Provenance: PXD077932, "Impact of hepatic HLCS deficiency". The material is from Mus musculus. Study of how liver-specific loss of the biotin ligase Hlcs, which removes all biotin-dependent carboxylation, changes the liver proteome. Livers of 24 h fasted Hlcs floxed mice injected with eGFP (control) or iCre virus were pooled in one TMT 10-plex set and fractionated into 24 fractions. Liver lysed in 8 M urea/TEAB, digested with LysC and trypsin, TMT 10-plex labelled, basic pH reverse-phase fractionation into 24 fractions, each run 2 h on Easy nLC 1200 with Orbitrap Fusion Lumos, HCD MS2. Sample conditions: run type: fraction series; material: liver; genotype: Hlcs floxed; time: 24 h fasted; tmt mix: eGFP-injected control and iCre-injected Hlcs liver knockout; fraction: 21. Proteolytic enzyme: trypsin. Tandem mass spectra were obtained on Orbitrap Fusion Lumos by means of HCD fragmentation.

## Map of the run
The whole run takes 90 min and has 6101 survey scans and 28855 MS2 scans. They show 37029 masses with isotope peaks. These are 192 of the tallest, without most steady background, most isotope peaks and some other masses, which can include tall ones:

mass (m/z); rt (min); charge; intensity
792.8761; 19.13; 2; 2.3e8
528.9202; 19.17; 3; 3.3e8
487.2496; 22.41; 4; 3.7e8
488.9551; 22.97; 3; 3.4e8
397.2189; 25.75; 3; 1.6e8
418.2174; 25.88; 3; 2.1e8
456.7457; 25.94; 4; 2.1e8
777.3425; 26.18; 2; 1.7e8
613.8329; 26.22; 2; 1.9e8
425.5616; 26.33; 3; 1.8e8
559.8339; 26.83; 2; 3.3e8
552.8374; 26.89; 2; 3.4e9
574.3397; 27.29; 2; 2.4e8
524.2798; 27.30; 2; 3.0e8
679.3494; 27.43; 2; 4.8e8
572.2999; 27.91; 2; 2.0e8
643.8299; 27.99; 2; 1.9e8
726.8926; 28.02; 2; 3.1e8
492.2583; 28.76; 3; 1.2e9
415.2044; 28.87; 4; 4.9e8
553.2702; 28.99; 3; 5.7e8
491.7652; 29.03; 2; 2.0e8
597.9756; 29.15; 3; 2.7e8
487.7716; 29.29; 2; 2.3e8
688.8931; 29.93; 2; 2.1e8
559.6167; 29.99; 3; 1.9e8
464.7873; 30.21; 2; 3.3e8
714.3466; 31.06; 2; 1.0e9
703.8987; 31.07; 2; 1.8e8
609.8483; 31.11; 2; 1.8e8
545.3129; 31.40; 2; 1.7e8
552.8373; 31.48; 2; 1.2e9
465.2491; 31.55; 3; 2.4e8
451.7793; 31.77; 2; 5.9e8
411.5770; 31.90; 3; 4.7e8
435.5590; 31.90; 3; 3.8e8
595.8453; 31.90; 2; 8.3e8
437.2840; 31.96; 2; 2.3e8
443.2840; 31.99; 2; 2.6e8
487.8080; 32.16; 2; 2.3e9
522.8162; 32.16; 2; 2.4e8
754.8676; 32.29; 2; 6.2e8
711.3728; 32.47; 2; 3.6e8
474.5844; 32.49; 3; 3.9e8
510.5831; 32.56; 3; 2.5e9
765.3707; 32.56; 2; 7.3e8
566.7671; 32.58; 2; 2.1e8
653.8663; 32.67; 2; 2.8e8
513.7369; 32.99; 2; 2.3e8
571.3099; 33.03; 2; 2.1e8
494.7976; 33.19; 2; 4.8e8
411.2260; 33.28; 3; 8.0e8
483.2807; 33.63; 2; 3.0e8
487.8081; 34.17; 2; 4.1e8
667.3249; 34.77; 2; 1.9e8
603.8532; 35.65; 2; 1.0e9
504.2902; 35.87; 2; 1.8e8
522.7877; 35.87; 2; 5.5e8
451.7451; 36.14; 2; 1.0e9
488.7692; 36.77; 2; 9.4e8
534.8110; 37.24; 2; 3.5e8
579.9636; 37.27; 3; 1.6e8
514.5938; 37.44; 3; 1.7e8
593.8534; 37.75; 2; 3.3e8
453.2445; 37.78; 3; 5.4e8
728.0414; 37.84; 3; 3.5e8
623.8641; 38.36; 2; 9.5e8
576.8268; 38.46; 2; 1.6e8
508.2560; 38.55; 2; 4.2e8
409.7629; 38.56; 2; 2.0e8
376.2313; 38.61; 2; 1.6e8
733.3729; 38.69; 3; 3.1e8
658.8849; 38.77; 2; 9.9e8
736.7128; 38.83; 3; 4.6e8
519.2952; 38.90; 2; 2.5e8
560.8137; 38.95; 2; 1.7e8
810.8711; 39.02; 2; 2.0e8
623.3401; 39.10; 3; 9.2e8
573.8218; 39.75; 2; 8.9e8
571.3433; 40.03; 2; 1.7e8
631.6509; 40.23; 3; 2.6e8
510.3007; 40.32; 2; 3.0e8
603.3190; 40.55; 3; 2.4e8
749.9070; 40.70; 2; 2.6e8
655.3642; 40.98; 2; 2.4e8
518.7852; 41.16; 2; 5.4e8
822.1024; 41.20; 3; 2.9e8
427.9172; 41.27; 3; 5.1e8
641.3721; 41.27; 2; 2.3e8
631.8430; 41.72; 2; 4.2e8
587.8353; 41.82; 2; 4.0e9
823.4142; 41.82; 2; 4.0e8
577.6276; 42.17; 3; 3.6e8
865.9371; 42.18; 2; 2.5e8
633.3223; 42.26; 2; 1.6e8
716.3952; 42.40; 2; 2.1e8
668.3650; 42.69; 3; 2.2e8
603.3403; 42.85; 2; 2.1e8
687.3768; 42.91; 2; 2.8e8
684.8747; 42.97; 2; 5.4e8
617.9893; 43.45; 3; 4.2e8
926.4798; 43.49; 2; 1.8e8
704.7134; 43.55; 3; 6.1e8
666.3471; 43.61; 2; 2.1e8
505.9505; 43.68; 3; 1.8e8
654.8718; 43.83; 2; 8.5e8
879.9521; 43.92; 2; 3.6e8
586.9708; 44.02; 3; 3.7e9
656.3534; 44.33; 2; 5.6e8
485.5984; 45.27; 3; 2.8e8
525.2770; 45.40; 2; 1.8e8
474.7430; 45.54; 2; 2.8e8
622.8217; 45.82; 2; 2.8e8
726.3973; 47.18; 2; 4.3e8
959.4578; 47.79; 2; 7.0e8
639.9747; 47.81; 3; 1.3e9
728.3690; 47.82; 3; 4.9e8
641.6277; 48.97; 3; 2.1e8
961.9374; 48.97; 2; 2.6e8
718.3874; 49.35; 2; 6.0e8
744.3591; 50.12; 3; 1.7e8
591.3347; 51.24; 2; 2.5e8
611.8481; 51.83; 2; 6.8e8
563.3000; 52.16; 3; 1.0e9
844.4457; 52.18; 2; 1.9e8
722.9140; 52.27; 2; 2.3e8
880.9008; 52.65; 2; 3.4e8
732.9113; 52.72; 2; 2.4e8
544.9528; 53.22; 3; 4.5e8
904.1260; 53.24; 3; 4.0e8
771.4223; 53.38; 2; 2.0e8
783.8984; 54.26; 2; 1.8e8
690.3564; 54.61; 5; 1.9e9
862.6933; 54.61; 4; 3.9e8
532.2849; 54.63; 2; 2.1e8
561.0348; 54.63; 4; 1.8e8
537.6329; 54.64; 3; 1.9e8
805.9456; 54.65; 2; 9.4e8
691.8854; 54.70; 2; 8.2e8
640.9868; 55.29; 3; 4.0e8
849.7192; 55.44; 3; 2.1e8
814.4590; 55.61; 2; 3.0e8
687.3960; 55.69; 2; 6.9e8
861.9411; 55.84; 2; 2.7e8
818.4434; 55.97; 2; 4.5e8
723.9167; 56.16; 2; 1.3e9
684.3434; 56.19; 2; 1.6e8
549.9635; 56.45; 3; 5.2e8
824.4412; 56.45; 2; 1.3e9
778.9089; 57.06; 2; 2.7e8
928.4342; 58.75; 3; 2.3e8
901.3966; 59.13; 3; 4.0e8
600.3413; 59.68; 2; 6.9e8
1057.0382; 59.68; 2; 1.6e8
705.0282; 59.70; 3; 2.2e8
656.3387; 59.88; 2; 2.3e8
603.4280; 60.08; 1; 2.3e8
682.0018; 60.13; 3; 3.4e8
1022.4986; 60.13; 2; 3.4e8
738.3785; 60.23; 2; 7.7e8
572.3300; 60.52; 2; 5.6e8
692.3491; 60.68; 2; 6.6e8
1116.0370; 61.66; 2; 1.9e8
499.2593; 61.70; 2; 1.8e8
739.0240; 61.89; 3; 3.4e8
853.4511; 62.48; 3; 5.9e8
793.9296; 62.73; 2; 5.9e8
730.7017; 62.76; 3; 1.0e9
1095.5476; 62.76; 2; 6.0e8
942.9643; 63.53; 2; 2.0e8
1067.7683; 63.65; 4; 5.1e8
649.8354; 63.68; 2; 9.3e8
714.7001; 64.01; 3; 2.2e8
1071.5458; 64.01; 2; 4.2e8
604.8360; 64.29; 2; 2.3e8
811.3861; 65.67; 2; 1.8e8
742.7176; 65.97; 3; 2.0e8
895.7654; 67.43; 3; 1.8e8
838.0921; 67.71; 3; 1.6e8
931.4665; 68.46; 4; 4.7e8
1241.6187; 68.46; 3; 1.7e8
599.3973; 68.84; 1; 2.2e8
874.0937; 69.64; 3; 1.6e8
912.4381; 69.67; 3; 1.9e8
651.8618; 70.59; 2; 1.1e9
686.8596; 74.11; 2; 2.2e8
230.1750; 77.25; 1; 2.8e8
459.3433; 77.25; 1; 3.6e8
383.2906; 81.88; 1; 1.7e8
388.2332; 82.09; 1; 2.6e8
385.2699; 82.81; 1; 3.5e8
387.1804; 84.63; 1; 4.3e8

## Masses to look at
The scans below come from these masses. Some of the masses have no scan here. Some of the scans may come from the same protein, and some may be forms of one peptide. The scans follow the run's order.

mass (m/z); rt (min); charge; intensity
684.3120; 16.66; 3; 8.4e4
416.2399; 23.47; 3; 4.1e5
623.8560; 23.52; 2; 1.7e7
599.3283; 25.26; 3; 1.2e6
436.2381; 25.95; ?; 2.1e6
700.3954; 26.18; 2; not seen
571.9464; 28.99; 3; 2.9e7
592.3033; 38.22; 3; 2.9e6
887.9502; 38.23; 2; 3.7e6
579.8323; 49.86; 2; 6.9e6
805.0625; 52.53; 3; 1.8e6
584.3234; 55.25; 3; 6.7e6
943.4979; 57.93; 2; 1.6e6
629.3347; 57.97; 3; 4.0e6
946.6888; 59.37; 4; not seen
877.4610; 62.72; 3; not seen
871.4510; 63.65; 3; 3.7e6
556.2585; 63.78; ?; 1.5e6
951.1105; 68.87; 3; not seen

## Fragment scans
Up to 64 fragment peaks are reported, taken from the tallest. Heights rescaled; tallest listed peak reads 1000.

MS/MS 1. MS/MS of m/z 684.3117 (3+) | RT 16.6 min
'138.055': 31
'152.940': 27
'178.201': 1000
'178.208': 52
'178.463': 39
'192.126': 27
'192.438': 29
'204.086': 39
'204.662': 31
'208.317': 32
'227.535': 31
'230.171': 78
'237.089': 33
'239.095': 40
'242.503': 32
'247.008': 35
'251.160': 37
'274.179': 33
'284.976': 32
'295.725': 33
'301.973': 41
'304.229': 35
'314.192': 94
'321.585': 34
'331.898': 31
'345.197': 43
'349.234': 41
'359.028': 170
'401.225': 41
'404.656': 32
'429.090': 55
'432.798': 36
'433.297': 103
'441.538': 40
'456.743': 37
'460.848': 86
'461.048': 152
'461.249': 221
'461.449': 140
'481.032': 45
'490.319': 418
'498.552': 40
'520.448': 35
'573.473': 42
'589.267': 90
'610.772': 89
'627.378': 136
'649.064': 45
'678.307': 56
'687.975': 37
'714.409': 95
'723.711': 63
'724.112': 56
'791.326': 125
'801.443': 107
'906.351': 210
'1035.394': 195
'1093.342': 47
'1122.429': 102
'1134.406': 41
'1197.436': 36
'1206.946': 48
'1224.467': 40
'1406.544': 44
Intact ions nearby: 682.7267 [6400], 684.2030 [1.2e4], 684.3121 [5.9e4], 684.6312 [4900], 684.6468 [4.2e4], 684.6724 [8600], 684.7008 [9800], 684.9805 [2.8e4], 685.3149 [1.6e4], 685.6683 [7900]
Marked peaks: 230.171 = tag ion | 314.192 = y4(2+) | 345.197 = b1 | 401.225 = y6(2+) | 433.297 = y2 | 456.743 = y7-17(2+) | 490.319 = y3 | 589.267 = b3 | 627.378 = y4 | 678.307 = precursor-18(3+) | 714.409 = y5 | 791.326 = b5 | 801.443 = y6 | 906.351 = b6 | 1035.394 = b7 | 1122.429 = b8 | 1406.544 = b11-18
Match: [+229.1629]-DEDSDDESQSSHGGK[+229.1629]
Probability correct: 0.99

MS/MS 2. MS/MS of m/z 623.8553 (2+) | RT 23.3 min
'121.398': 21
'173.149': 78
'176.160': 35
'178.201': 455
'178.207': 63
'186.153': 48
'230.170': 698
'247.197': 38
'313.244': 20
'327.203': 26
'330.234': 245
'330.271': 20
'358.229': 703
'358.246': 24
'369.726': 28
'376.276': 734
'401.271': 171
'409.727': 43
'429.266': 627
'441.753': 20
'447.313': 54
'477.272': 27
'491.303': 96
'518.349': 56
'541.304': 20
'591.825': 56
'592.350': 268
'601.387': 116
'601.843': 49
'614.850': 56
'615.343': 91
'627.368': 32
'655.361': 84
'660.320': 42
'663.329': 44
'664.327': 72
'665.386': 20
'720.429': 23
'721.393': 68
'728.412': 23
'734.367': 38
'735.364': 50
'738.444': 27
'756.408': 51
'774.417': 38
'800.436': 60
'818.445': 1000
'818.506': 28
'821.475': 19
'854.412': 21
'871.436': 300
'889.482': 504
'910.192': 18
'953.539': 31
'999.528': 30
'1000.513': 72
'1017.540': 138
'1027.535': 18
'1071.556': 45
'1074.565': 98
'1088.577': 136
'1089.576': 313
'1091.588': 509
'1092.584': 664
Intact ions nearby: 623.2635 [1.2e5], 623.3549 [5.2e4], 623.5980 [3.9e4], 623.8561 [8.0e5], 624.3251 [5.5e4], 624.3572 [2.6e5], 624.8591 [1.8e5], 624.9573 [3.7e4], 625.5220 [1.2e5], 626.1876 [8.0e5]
Marked peaks: 230.170 = tag ion | 330.234 = a1 | 358.229 = b1 | 376.276 = y1 | 401.271 = a2 | 409.727 = y5(2+) | 429.266 = b2 | 491.303 = y2 | 592.350 = y3 | 614.850 = precursor-18(2+) | 615.343 = precursor-17(2+) | 627.368 = a4 | 655.361 = b4 | 721.393 = y4 | 728.412 = a5 | 756.408 = b5 | 800.436 = y5-18 | 818.445 = y5 | 854.412 = b6-17 | 871.436 = b6 | 889.482 = y6
Match: [+229.1629]-QAPETDK[+229.1629]
Probability correct: 0.99

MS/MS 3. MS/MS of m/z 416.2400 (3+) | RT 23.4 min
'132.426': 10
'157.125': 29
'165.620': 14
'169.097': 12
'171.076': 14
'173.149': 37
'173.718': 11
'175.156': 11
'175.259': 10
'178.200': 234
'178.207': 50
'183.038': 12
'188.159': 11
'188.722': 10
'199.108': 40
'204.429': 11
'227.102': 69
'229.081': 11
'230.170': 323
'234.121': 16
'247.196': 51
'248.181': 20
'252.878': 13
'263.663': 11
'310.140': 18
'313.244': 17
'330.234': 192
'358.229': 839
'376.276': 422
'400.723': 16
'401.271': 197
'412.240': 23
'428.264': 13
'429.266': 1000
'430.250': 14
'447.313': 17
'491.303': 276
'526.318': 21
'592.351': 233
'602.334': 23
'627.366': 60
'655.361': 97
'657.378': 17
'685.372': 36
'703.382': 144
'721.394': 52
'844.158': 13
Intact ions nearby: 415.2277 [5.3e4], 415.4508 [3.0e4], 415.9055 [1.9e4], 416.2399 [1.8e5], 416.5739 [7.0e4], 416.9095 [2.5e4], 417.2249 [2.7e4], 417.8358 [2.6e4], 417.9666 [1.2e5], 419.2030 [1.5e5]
Same neutral mass as scan 2, in a different charge state and at about the same time. The peaks in common include that scan's b1, b2, b4, y1, y2, y3 and y4.
Marked peaks: 169.097 = internal AP | 199.108 = internal PE-28 | 227.102 = internal PE | 230.170 = tag ion | 330.234 = a1 | 358.229 = b1 | 376.276 = y1 | 400.723 = y5-18(2+) | 401.271 = a2 | 412.240 = b2-17 | 429.266 = b2 | 491.303 = y2 | 526.318 = b3 | 592.351 = y3 | 627.366 = a4 | 655.361 = b4 | 703.382 = y4-18 | 721.394 = y4
Match: [+229.1629]-QAPETDK[+229.1629]
Probability correct: 0.99

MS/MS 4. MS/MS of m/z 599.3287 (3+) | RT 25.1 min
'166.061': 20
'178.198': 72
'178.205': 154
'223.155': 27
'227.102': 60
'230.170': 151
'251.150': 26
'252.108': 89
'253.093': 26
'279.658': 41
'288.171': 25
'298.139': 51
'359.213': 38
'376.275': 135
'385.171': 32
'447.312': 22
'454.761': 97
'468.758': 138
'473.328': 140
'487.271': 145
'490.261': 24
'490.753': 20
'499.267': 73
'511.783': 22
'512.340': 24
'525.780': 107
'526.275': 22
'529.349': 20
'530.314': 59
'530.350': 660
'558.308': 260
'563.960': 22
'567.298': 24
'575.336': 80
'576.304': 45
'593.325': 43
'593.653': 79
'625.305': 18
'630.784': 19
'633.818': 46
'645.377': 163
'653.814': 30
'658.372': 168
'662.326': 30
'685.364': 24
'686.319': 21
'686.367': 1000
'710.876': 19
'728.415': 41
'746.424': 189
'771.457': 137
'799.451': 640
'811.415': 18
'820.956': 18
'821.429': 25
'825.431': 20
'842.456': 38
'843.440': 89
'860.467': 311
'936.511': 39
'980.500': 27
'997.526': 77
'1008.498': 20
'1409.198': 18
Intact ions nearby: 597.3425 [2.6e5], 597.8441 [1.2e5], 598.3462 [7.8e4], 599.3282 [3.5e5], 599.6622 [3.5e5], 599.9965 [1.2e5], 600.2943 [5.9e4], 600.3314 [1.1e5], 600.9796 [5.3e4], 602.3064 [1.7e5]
Marked peaks: 223.155 = internal IH-28 | 230.170 = tag ion | 251.150 = internal IH | 252.108 = internal HN | 359.213 = b1 | 376.275 = y1 | 468.758 = b6(2+) | 473.328 = y2 | 487.271 = b2 | 490.261 = y7-18(2+) | 490.753 = y7-17(2+) | 499.267 = y7(2+) | 512.340 = y3-18 | 525.780 = b7(2+) | 530.314 = a3 | 530.350 = y3 | 558.308 = b3 | 567.298 = b8-18(2+) | 576.304 = b8(2+) | 593.325 = precursor-18(3+) | 593.653 = precursor-17(3+) | 625.305 = b9-17(2+) | 633.818 = b9(2+) | 645.377 = y4 | 653.814 = b10-17(2+) | 658.372 = a4 | 662.326 = b10(2+) | 686.367 = b4 | 710.876 = y11-17(2+) | 728.415 = y5-18 | 746.424 = y5 | 771.457 = a5 | 799.451 = b5 | 842.456 = y6-18 | 843.440 = y6-17 | 860.467 = y6 | 936.511 = b6 | 980.500 = y7-17 | 997.526 = y7
Match: [+229.1629]-EQAQIHNTDGPK[+229.1629]
Probability correct: 0.99

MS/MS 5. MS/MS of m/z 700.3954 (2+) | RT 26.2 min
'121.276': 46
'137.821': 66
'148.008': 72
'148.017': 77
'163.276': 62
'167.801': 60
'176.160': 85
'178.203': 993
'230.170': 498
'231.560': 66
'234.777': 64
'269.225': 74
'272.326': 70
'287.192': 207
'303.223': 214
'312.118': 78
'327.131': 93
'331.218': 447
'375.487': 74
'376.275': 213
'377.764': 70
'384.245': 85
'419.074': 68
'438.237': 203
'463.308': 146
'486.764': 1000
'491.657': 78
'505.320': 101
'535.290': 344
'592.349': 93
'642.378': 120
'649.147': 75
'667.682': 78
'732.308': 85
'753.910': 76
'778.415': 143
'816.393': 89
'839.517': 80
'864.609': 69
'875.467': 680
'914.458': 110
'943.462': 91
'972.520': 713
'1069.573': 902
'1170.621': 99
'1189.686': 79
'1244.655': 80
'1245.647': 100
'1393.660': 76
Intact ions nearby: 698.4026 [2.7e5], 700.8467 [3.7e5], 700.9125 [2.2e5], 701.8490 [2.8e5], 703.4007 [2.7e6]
Marked peaks: 230.170 = tag ion | 303.223 = a1 | 331.218 = b1 | 376.275 = y1 | 438.237 = y6(2+) | 463.308 = y2 | 486.764 = y7(2+) | 535.290 = y8(2+) | 592.349 = y3 | 778.415 = y5 | 875.467 = y6 | 972.520 = y7 | 1069.573 = y8
Match: [+229.1629]-TPPPGEESK[+229.1629]
Probability correct: 0.99

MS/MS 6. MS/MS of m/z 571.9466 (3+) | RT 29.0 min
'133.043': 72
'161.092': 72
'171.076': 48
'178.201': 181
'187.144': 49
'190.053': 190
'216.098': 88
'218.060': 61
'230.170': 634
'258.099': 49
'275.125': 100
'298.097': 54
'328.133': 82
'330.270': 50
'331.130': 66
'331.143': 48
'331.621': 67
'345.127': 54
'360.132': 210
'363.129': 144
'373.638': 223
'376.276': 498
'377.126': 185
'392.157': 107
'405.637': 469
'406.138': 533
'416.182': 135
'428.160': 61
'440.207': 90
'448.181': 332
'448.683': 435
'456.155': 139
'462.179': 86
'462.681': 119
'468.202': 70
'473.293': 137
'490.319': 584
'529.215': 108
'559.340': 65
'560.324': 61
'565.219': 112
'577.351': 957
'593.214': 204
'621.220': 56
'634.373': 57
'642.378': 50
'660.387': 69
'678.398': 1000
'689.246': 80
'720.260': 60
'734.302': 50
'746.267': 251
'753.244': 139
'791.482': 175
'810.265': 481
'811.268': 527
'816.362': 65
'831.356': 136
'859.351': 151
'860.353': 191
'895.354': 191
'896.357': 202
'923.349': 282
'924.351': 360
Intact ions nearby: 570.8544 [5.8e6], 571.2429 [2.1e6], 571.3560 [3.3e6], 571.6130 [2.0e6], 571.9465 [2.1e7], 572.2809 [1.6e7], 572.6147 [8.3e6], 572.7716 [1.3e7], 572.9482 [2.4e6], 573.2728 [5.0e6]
Marked peaks: 133.043 = imm(C(cam)) | 190.053 = b1 | 218.060 = internal C[+57.0215]G | 230.170 = tag ion | 275.125 = internal HH | 298.097 = internal HC[+57.0215] | 331.143 = internal C[+57.0215]GL | 376.276 = y1 | 377.126 = b5(2+) | 392.157 = b3-64 | 405.637 = b6(2+) | 428.160 = a3 | 456.155 = b3 | 462.179 = b7(2+) | 468.202 = internal HC[+57.0215]GL | 473.293 = y2-17 | 490.319 = y2 | 529.215 = b4-64 | 559.340 = y3-18 | 560.324 = y3-17 | 565.219 = a4 | 577.351 = y3 | 593.214 = b4 | 660.387 = y4-18 | 678.398 = y4 | 689.246 = b5-64 | 746.267 = b6-64 | 753.244 = b5 | 791.482 = y5 | 810.265 = b6 | 859.351 = b7-64 | 895.354 = a7 | 896.357 = a7+i | 923.349 = b7
Match: [+42.0106]-M[+15.9949]EHHC[+57.0215]GLITSNK[+229.1629]
Probability correct: 0.99

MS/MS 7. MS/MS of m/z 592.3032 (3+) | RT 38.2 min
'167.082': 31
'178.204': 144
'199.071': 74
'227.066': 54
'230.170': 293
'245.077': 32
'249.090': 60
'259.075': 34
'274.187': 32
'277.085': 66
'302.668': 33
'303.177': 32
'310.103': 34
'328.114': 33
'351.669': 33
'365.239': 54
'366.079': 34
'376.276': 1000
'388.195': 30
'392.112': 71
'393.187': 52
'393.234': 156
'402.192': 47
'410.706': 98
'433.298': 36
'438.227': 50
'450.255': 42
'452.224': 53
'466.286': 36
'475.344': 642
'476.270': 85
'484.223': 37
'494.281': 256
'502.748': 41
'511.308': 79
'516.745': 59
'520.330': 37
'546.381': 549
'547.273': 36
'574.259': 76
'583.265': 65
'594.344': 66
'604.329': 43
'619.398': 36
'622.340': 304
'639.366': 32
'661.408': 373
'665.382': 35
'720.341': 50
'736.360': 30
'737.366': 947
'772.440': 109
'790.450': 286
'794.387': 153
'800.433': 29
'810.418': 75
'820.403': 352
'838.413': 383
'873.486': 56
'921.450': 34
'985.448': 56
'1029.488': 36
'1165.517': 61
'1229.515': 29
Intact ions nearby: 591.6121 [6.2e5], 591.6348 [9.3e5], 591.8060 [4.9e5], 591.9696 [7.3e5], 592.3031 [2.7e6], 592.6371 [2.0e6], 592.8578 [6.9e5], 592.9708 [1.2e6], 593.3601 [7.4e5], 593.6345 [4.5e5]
Marked peaks: 227.066 = internal ED-18 | 230.170 = tag ion | 245.077 = internal ED | 249.090 = internal TM[+15.9949] | 259.075 = internal M[+15.9949]E-18 | 277.085 = internal M[+15.9949]E | 365.239 = a1 | 376.276 = y1 | 392.112 = internal M[+15.9949]ED | 393.234 = b1 | 466.286 = a2 | 475.344 = y2 | 476.270 = b2-18 | 494.281 = b2 | 546.381 = y3 | 594.344 = a3 | 604.329 = b3-18 | 622.340 = b3 | 661.408 = y4 | 720.341 = b4-17 | 737.366 = b4 | 772.440 = y5-18 | 790.450 = y5 | 810.418 = a5 | 820.403 = b5-18 | 838.413 = b5 | 873.486 = y6-64 | 921.450 = b6-64 | 985.448 = b6 | 1165.517 = b8-64 | 1229.515 = b8
Match: [+229.1629]-YTQDTM[+15.9949]EDAVK[+229.1629]
Probability correct: 0.99

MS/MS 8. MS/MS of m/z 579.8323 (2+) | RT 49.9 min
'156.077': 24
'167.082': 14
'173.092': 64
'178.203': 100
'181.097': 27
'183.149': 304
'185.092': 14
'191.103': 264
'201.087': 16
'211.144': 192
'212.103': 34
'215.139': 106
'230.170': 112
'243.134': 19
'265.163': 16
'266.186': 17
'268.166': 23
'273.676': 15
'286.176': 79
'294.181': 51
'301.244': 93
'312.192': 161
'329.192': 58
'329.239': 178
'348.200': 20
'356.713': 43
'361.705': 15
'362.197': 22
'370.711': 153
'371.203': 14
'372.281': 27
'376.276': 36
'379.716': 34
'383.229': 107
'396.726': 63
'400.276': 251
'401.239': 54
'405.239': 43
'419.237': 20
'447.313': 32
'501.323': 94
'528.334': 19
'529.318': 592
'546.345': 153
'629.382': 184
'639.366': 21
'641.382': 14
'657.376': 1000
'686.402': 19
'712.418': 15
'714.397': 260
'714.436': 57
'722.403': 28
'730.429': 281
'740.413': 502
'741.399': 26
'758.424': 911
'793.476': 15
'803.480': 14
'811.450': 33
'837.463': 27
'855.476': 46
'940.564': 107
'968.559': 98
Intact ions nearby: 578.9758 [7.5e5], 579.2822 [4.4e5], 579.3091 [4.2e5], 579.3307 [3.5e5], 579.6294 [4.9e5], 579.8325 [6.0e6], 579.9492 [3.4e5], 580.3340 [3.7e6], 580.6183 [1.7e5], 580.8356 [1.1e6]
Marked peaks: 173.092 = y2-18 | 183.149 = internal PL-28 | 191.103 = y2 | 201.087 = internal AE | 211.144 = internal PL | 215.139 = internal LT | 230.170 = tag ion | 286.176 = y3-18 | 294.181 = internal TPL-18 | 301.244 = a1 | 312.192 = internal TPL | 329.239 = b1 | 372.281 = a2 | 383.229 = y4-18 | 400.276 = b2 | 401.239 = y4 | 501.323 = a3 | 529.318 = b3 | 629.382 = a4 | 639.366 = b4-18 | 657.376 = b4 | 730.429 = a5 | 740.413 = b5-18 | 741.399 = b5-17 | 758.424 = b5 | 837.463 = b6-18 | 855.476 = b6 | 940.564 = a7 | 968.559 = b7
Match: [+229.1629]-VAEQTPLTA
Probability correct: 0.99

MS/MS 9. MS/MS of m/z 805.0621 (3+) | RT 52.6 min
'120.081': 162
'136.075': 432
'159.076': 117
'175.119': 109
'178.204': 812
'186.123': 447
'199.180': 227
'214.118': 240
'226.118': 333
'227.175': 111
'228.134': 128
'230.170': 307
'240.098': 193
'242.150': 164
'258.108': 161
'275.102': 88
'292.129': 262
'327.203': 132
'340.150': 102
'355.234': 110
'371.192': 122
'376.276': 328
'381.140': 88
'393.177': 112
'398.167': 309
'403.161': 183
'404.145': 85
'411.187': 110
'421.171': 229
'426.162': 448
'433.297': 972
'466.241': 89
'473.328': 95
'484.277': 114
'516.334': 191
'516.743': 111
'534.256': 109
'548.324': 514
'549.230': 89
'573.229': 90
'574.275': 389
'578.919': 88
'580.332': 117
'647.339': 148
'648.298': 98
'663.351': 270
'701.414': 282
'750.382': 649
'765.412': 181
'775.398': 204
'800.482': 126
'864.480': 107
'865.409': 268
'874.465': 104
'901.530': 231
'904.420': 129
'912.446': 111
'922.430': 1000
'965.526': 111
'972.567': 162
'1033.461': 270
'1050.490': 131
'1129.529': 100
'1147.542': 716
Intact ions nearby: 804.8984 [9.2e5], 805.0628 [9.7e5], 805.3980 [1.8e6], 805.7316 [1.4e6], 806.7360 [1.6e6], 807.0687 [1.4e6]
Marked peaks: 136.075 = imm(Y) | 199.180 = a2 | 226.118 = internal PQ | 227.175 = b2 | 228.134 = internal QV | 230.170 = tag ion | 240.098 = internal QE-18 | 242.150 = internal LQ | 258.108 = internal QE | 292.129 = internal YQ | 355.234 = b3 | 371.192 = internal LQE | 376.276 = y1 | 393.177 = internal QYT | 398.167 = internal PQGD | 403.161 = internal QEY-18 | 421.171 = internal QEY | 433.297 = y2 | 484.277 = b4 | 516.743 = y8-18(2+) | 534.256 = internal LQEY | 548.324 = y3 | 549.230 = internal QEYQ | 574.275 = y9(2+) | 647.339 = b5 | 663.351 = y4 | 750.382 = y5 | 775.398 = b6 | 865.409 = y6 | 874.465 = b7 | 904.420 = y7-18 | 922.430 = y7 | 1033.461 = y8-17 | 1050.490 = y8 | 1129.529 = y9-18 | 1147.542 = y9
Match: ILQEYQVQYTPQGDSDDGK[+229.1629]
Probability correct: 0.99

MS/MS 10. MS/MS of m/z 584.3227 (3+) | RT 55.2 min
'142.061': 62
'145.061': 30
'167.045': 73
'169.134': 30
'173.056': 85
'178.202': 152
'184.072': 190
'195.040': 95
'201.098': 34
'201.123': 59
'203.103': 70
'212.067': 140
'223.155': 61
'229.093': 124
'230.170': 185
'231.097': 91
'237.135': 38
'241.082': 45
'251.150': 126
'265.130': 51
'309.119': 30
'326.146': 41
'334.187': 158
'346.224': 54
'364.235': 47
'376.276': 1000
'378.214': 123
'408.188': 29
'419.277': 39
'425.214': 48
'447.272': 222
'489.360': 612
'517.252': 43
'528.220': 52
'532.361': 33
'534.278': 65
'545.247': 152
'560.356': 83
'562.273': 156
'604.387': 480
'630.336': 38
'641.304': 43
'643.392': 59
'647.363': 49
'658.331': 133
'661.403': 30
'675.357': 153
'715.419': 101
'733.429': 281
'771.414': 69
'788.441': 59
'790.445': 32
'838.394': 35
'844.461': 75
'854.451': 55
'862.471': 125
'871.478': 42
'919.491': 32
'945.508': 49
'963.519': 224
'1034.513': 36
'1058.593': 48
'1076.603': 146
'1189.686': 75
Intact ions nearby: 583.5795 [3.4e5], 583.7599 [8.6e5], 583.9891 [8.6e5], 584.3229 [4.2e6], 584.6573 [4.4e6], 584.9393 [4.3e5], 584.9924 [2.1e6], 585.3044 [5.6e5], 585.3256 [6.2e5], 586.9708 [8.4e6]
Marked peaks: 201.098 = a2 | 203.103 = internal TE-28 | 212.067 = b2-17 | 223.155 = internal HL-28 | 229.093 = b2 | 230.170 = tag ion | 231.097 = internal TE | 237.135 = internal VH | 251.150 = internal HL | 309.119 = b3-17 | 326.146 = b3 | 334.187 = internal PVH | 364.235 = internal HLI | 376.276 = y1 | 408.188 = b4-17 | 425.214 = b4 | 447.272 = internal PVHL | 489.360 = y2 | 534.278 = a5 | 545.247 = b5-17 | 560.356 = internal PVHLI | 562.273 = b5 | 604.387 = y3 | 647.363 = a6 | 658.331 = b6-17 | 661.403 = internal PVHLIT | 675.357 = b6 | 715.419 = y4-18 | 733.429 = y4 | 771.414 = b7-17 | 788.441 = b7 | 844.461 = y5-18 | 862.471 = y5 | 871.478 = b8-18 | 945.508 = y6-18 | 963.519 = y6 | 1058.593 = y7-18 | 1076.603 = y7 | 1189.686 = y8
Match: NNPVHLITEEDLK[+229.1629]
Probability correct: 0.99

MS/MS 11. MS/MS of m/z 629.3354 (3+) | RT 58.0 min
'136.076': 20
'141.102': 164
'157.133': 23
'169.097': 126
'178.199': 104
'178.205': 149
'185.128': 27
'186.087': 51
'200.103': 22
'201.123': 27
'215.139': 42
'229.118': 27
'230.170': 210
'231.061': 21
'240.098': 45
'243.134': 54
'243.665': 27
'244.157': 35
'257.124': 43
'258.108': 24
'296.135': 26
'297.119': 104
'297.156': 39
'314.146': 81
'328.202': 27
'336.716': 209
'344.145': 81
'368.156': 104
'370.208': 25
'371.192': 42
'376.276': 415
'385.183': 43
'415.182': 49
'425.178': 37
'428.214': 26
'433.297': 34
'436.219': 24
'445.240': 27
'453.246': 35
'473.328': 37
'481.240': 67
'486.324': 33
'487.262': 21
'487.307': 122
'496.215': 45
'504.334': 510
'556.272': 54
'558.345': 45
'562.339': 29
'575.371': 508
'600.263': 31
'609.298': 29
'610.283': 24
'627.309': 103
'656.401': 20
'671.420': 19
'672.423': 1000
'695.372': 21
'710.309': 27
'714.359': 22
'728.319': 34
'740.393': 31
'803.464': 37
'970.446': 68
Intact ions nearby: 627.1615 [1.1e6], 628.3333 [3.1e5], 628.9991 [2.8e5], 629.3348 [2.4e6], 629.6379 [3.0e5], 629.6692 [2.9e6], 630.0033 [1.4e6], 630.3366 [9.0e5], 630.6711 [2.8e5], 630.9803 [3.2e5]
Marked peaks: 141.102 = internal PA-28 | 157.133 = internal AI-28 | 169.097 = internal PA | 185.128 = internal AI | 186.087 = internal QG | 200.103 = internal QA | 201.123 = internal ID-28 | 215.139 = a2 | 229.118 = internal ID | 230.170 = tag ion | 231.061 = internal DD | 240.098 = internal EQ-18 | 243.134 = b2 | 244.157 = y2-17(2+) | 257.124 = internal GQA | 258.108 = internal EQ | 297.156 = internal PAQ | 314.146 = internal QGQ | 328.202 = y4-17(2+) | 336.716 = y4(2+) | 344.145 = internal IDD | 370.208 = internal GQAI | 371.192 = b3 | 376.276 = y1 | 385.183 = internal QGQA | 415.182 = internal AIDD | 428.214 = b4 | 486.324 = y2-18 | 487.307 = y2-17 | 504.334 = y2 | 556.272 = b5 | 558.345 = y3-17 | 575.371 = y3 | 609.298 = b6-18 | 610.283 = b6-17 | 627.309 = b6 | 672.423 = y4 | 740.393 = b7 | 803.464 = y5 | 970.446 = b9
Match: LEQGQAIDDLMPAQK[+229.1629]
Probability correct: 0.99

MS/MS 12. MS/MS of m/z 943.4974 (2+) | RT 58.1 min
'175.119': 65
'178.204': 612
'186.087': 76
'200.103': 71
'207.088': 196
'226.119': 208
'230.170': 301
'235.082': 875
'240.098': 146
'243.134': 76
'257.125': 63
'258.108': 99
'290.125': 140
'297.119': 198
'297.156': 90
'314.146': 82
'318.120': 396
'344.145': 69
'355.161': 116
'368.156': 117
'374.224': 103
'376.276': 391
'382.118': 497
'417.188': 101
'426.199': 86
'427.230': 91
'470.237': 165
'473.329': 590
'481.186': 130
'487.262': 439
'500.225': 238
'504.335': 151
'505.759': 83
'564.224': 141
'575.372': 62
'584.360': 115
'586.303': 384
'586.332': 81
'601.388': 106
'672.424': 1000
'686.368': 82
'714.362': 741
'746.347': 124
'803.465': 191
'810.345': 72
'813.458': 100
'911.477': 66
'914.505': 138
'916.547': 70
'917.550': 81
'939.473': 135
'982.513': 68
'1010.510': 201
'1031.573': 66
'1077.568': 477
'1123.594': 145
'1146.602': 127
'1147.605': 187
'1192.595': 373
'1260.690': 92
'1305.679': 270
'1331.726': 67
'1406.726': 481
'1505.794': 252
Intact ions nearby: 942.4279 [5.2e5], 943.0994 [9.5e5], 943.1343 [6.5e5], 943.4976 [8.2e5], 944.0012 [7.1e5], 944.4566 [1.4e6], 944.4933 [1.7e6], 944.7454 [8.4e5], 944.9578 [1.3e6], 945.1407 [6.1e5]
Same neutral mass as scan 11, at another charge and at about the same time. Shared peaks include scan 11's b2, y1, y2, y3, y4 and y5.
Marked peaks: 230.170 = tag ion | 243.134 = b2 | 376.276 = y1 | 504.335 = y2 | 575.372 = y3 | 672.424 = y4 | 803.465 = y5 | 916.547 = y6 | 917.550 = y6+i | 1031.573 = y7 | 1146.602 = y8
Match: LEQGQAIDDLMPAQK[+229.1629]
Probability correct: 0.99

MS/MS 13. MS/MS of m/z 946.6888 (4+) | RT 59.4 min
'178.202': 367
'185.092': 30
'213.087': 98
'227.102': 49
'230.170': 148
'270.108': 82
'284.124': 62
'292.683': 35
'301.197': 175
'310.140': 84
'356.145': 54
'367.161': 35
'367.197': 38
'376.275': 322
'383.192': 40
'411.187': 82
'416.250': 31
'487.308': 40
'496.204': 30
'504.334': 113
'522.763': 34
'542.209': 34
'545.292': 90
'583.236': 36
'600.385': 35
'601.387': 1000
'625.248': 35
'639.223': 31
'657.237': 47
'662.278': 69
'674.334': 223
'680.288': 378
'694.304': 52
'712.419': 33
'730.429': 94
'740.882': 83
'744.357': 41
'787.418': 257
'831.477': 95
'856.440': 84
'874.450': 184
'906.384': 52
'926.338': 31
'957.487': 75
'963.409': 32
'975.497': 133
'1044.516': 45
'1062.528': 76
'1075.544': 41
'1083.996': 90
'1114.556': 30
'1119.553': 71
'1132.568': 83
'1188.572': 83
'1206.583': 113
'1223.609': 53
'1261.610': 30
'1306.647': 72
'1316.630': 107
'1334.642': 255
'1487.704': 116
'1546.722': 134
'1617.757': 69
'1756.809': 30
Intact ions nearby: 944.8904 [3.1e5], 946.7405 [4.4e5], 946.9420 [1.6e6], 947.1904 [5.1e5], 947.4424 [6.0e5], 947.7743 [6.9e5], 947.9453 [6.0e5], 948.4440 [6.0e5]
Marked peaks: 185.092 = internal PD-28 | 213.087 = internal PD | 227.102 = internal PE | 230.170 = tag ion | 270.108 = internal PGD | 284.124 = internal PDA | 292.683 = y3-17(2+) | 301.197 = y3(2+) | 310.140 = internal PPD | 356.145 = internal PEE | 367.161 = internal PGDP | 376.275 = y1 | 411.187 = internal PPDT | 416.250 = b1 | 487.308 = y2-17 | 496.204 = internal PGDPE | 504.334 = y2 | 542.209 = internal PEEGE | 545.292 = b2 | 583.236 = internal PDTPGD | 601.387 = y3 | 625.248 = internal PGDPEE | 657.237 = internal PEEGED | 674.334 = b3 | 712.419 = y4-18 | 730.429 = y4 | 744.357 = y11(2+) | 787.418 = b4 | 831.477 = y5 | 856.440 = b5-18 | 874.450 = b5 | 957.487 = b6-18 | 975.497 = b6 | 1044.516 = b7-18 | 1062.528 = b7 | 1075.544 = y7 | 1083.996 = y18(2+) | 1114.556 = y8-18 | 1119.553 = b8 | 1132.568 = y8 | 1188.572 = b9-18 | 1206.583 = b9 | 1261.610 = y9 | 1306.647 = a10 | 1316.630 = b10-18 | 1334.642 = b10 | 1487.704 = y11 | 1546.722 = b12 | 1617.757 = b13 | 1756.809 = y14
Match: [+229.1629]-WEELSTSGSQPDAPPDTPGDPEEGEDTEPQK[+229.1629]
Probability correct: 0.99

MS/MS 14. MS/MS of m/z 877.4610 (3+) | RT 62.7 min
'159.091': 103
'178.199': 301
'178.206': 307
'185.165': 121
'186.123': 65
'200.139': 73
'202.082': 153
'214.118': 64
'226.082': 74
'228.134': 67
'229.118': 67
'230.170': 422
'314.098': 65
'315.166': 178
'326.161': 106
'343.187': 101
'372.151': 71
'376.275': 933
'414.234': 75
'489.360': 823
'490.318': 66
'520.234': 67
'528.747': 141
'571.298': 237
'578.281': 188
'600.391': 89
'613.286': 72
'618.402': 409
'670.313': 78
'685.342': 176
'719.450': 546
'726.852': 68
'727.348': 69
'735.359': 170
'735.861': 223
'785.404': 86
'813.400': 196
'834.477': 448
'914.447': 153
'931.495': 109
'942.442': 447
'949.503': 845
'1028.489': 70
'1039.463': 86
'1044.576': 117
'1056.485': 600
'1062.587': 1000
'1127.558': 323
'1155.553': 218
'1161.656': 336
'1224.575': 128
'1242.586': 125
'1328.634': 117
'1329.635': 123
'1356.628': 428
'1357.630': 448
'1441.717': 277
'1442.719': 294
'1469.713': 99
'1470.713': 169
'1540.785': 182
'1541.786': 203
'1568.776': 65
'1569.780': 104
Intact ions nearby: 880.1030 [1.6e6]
Marked peaks: 159.091 = imm(W) | 186.123 = internal NV-28 | 200.139 = internal NL-28 | 202.082 = internal SN | 214.118 = internal NV | 228.134 = internal NL | 229.118 = internal VE | 230.170 = tag ion | 315.166 = internal SNL | 326.161 = b2-17 | 343.187 = b2 | 372.151 = internal ENQ | 376.275 = y1 | 414.234 = internal VSNL | 489.360 = y2 | 520.234 = b8-17(2+) | 528.747 = b8(2+) | 571.298 = b4 | 578.281 = b9(2+) | 600.391 = y3-18 | 613.286 = b10-17(2+) | 618.402 = y3 | 685.342 = b5 | 719.450 = y4 | 726.852 = b12-17(2+) | 727.348 = b12-17(2+)+i | 735.359 = b12(2+) | 735.861 = b12(2+)+i | 785.404 = a6 | 813.400 = b6 | 834.477 = y5 | 914.447 = a7 | 931.495 = y6-18 | 942.442 = b7 | 949.503 = y6 | 1028.489 = a8 | 1039.463 = b8-17 | 1044.576 = y7-18 | 1056.485 = b8 | 1062.587 = y7 | 1127.558 = a9 | 1155.553 = b9 | 1161.656 = y8 | 1224.575 = b10-18 | 1242.586 = b10 | 1328.634 = a11 | 1329.635 = a11+i | 1356.628 = b11 | 1357.630 = b11+i | 1441.717 = a12 | 1442.719 = a12+i | 1469.713 = b12 | 1470.713 = b12+i | 1540.785 = a13 | 1541.786 = a13+i | 1568.776 = b13 | 1569.780 = b13+i
Match: WRVENQENVSNLVIDDTELK[+229.1629]
Probability correct: 0.99

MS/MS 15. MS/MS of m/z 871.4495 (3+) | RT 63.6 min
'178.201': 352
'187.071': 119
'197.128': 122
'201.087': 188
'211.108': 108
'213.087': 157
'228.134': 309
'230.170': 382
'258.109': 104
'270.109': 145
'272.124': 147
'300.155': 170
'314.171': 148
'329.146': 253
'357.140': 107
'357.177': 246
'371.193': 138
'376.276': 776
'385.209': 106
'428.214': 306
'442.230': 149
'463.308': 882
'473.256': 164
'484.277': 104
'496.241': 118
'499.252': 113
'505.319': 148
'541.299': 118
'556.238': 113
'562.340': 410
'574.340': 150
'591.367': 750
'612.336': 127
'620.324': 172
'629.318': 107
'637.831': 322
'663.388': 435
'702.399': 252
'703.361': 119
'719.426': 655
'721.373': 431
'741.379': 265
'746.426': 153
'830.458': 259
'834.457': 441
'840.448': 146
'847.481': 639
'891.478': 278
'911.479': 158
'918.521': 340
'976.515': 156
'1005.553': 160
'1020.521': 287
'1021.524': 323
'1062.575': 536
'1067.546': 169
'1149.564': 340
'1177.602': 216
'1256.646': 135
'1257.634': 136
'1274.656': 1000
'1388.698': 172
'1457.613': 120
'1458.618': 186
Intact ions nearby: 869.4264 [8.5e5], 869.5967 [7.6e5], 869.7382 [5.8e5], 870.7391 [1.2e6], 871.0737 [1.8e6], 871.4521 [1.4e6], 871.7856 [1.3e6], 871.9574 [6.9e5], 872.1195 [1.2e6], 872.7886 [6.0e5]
Marked peaks: 201.087 = internal EA | 211.108 = b2-17 | 213.087 = internal PD | 228.134 = b2 | 230.170 = tag ion | 258.109 = internal QE | 270.109 = internal PDG | 272.124 = internal AAE | 300.155 = internal AEV | 314.171 = internal EAI | 329.146 = internal QEA | 357.140 = internal PDGS | 357.177 = b3 | 371.193 = internal AEVA | 376.276 = y1 | 385.209 = internal EAIA | 428.214 = b4 | 442.230 = internal QEAI | 463.308 = y2 | 541.299 = b5 | 556.238 = internal PDGSAQ | 574.340 = y3-17 | 591.367 = y3 | 612.336 = b6 | 629.318 = y10-17(2+) | 637.831 = y10(2+) | 702.399 = y4-17 | 719.426 = y4 | 741.379 = b7 | 830.458 = y5-17 | 840.448 = b8 | 847.481 = y5 | 911.479 = b9 | 918.521 = y6 | 1005.553 = y7 | 1062.575 = y8 | 1177.602 = y9 | 1256.646 = y10-18 | 1257.634 = y10-17 | 1274.656 = y10 | 1388.698 = y11
Match: VQEAIAEVAAELNPDGSAQQQSK[+229.1629]
Probability correct: 0.99

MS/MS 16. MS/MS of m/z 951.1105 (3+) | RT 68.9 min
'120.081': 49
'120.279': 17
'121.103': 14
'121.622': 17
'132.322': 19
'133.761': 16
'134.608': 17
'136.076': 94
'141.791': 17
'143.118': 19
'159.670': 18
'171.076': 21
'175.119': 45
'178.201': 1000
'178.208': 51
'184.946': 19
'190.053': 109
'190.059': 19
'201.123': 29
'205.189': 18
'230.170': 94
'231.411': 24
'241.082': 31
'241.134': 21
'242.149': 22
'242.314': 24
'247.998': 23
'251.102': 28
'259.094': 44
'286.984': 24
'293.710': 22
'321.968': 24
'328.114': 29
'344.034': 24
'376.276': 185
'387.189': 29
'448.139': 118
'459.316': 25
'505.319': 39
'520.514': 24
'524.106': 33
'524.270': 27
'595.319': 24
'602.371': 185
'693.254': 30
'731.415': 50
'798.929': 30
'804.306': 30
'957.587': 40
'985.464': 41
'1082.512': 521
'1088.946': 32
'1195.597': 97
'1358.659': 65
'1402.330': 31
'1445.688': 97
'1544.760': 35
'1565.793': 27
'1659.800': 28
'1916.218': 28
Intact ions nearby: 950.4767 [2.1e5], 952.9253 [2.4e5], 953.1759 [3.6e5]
Marked peaks: 136.076 = imm(Y) | 175.119 = y1 | 190.053 = b1 | 387.189 = internal GTID | 448.139 = b3 | 595.319 = y5 | 804.306 = b7-18 | 985.464 = y9 | 1082.512 = y10 | 1195.597 = y11 | 1358.659 = y12 | 1445.688 = y13 | 1544.760 = y14 | 1659.800 = y15
Match: [+42.0106]-M[+15.9949]EESSVTVGTIDVSYLPSSSEYSLGR
Probability correct: 0.90

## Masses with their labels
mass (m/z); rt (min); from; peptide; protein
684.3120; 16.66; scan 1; [+229.1629]-DEDSDDESQSSHGGK[+229.1629]; Ufl1
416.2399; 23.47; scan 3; [+229.1629]-QAPETDK[+229.1629]; Mtdh
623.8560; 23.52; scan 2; [+229.1629]-QAPETDK[+229.1629]; Mtdh
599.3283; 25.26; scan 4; [+229.1629]-EQAQIHNTDGPK[+229.1629]; Tnrc6b
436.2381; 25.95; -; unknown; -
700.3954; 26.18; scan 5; [+229.1629]-TPPPGEESK[+229.1629]; Tnrc6b
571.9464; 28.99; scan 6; [+42.0106]-M[+15.9949]EHHC[+57.0215]GLITSNK[+229.1629]; Vwa5a
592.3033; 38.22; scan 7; [+229.1629]-YTQDTM[+15.9949]EDAVK[+229.1629]; Vwa5a
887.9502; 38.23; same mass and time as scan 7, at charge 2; [+229.1629]-YTQDTM[+15.9949]EDAVK[+229.1629]; Vwa5a
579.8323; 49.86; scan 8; [+229.1629]-VAEQTPLTA; Aldh2
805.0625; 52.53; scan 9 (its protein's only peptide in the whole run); ILQEYQVQYTPQGDSDDGK[+229.1629]; Gls (rests on one peptide)
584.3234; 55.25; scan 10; NNPVHLITEEDLK[+229.1629]; Ufl1
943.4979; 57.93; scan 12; LEQGQAIDDLMPAQK[+229.1629]; Ckb
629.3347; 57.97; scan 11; LEQGQAIDDLMPAQK[+229.1629]; Ckb
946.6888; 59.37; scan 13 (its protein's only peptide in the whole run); [+229.1629]-WEELSTSGSQPDAPPDTPGDPEEGEDTEPQK[+229.1629]; Pnkp (rests on one peptide)
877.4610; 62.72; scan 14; WRVENQENVSNLVIDDTELK[+229.1629]; Cap1
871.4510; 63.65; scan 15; VQEAIAEVAAELNPDGSAQQQSK[+229.1629]; Gpam
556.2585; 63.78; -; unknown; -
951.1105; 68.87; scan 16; [+42.0106]-M[+15.9949]EESSVTVGTIDVSYLPSSSEYSLGR; Gpam

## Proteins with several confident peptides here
- Scans 1 and 10: 2 peptides of E3 UFM1-protein ligase 1 (Ufl1, Q8CCJ3). These scans cover residues 390-402 and 455-469 of its 793 residues.
- Scans 4 and 5: 2 peptides of Trinucleotide repeat-containing gene 6B protein (Tnrc6b, Q8BKI2). These scans cover residues 29-37 and 400-411 of its 1810 residues.
- Scans 6 and 7: 2 peptides of von Willebrand factor A domain-containing protein 5A (Vwa5a, Q99KC8). These scans cover residues 1-12 and 345-355 of its 793 residues.
- Scans 15 and 16: 2 peptides of Glycerol-3-phosphate acyltransferase 1, mitochondrial (Gpam, Q61586). These scans cover residues 1-26 and 139-161 of its 827 residues.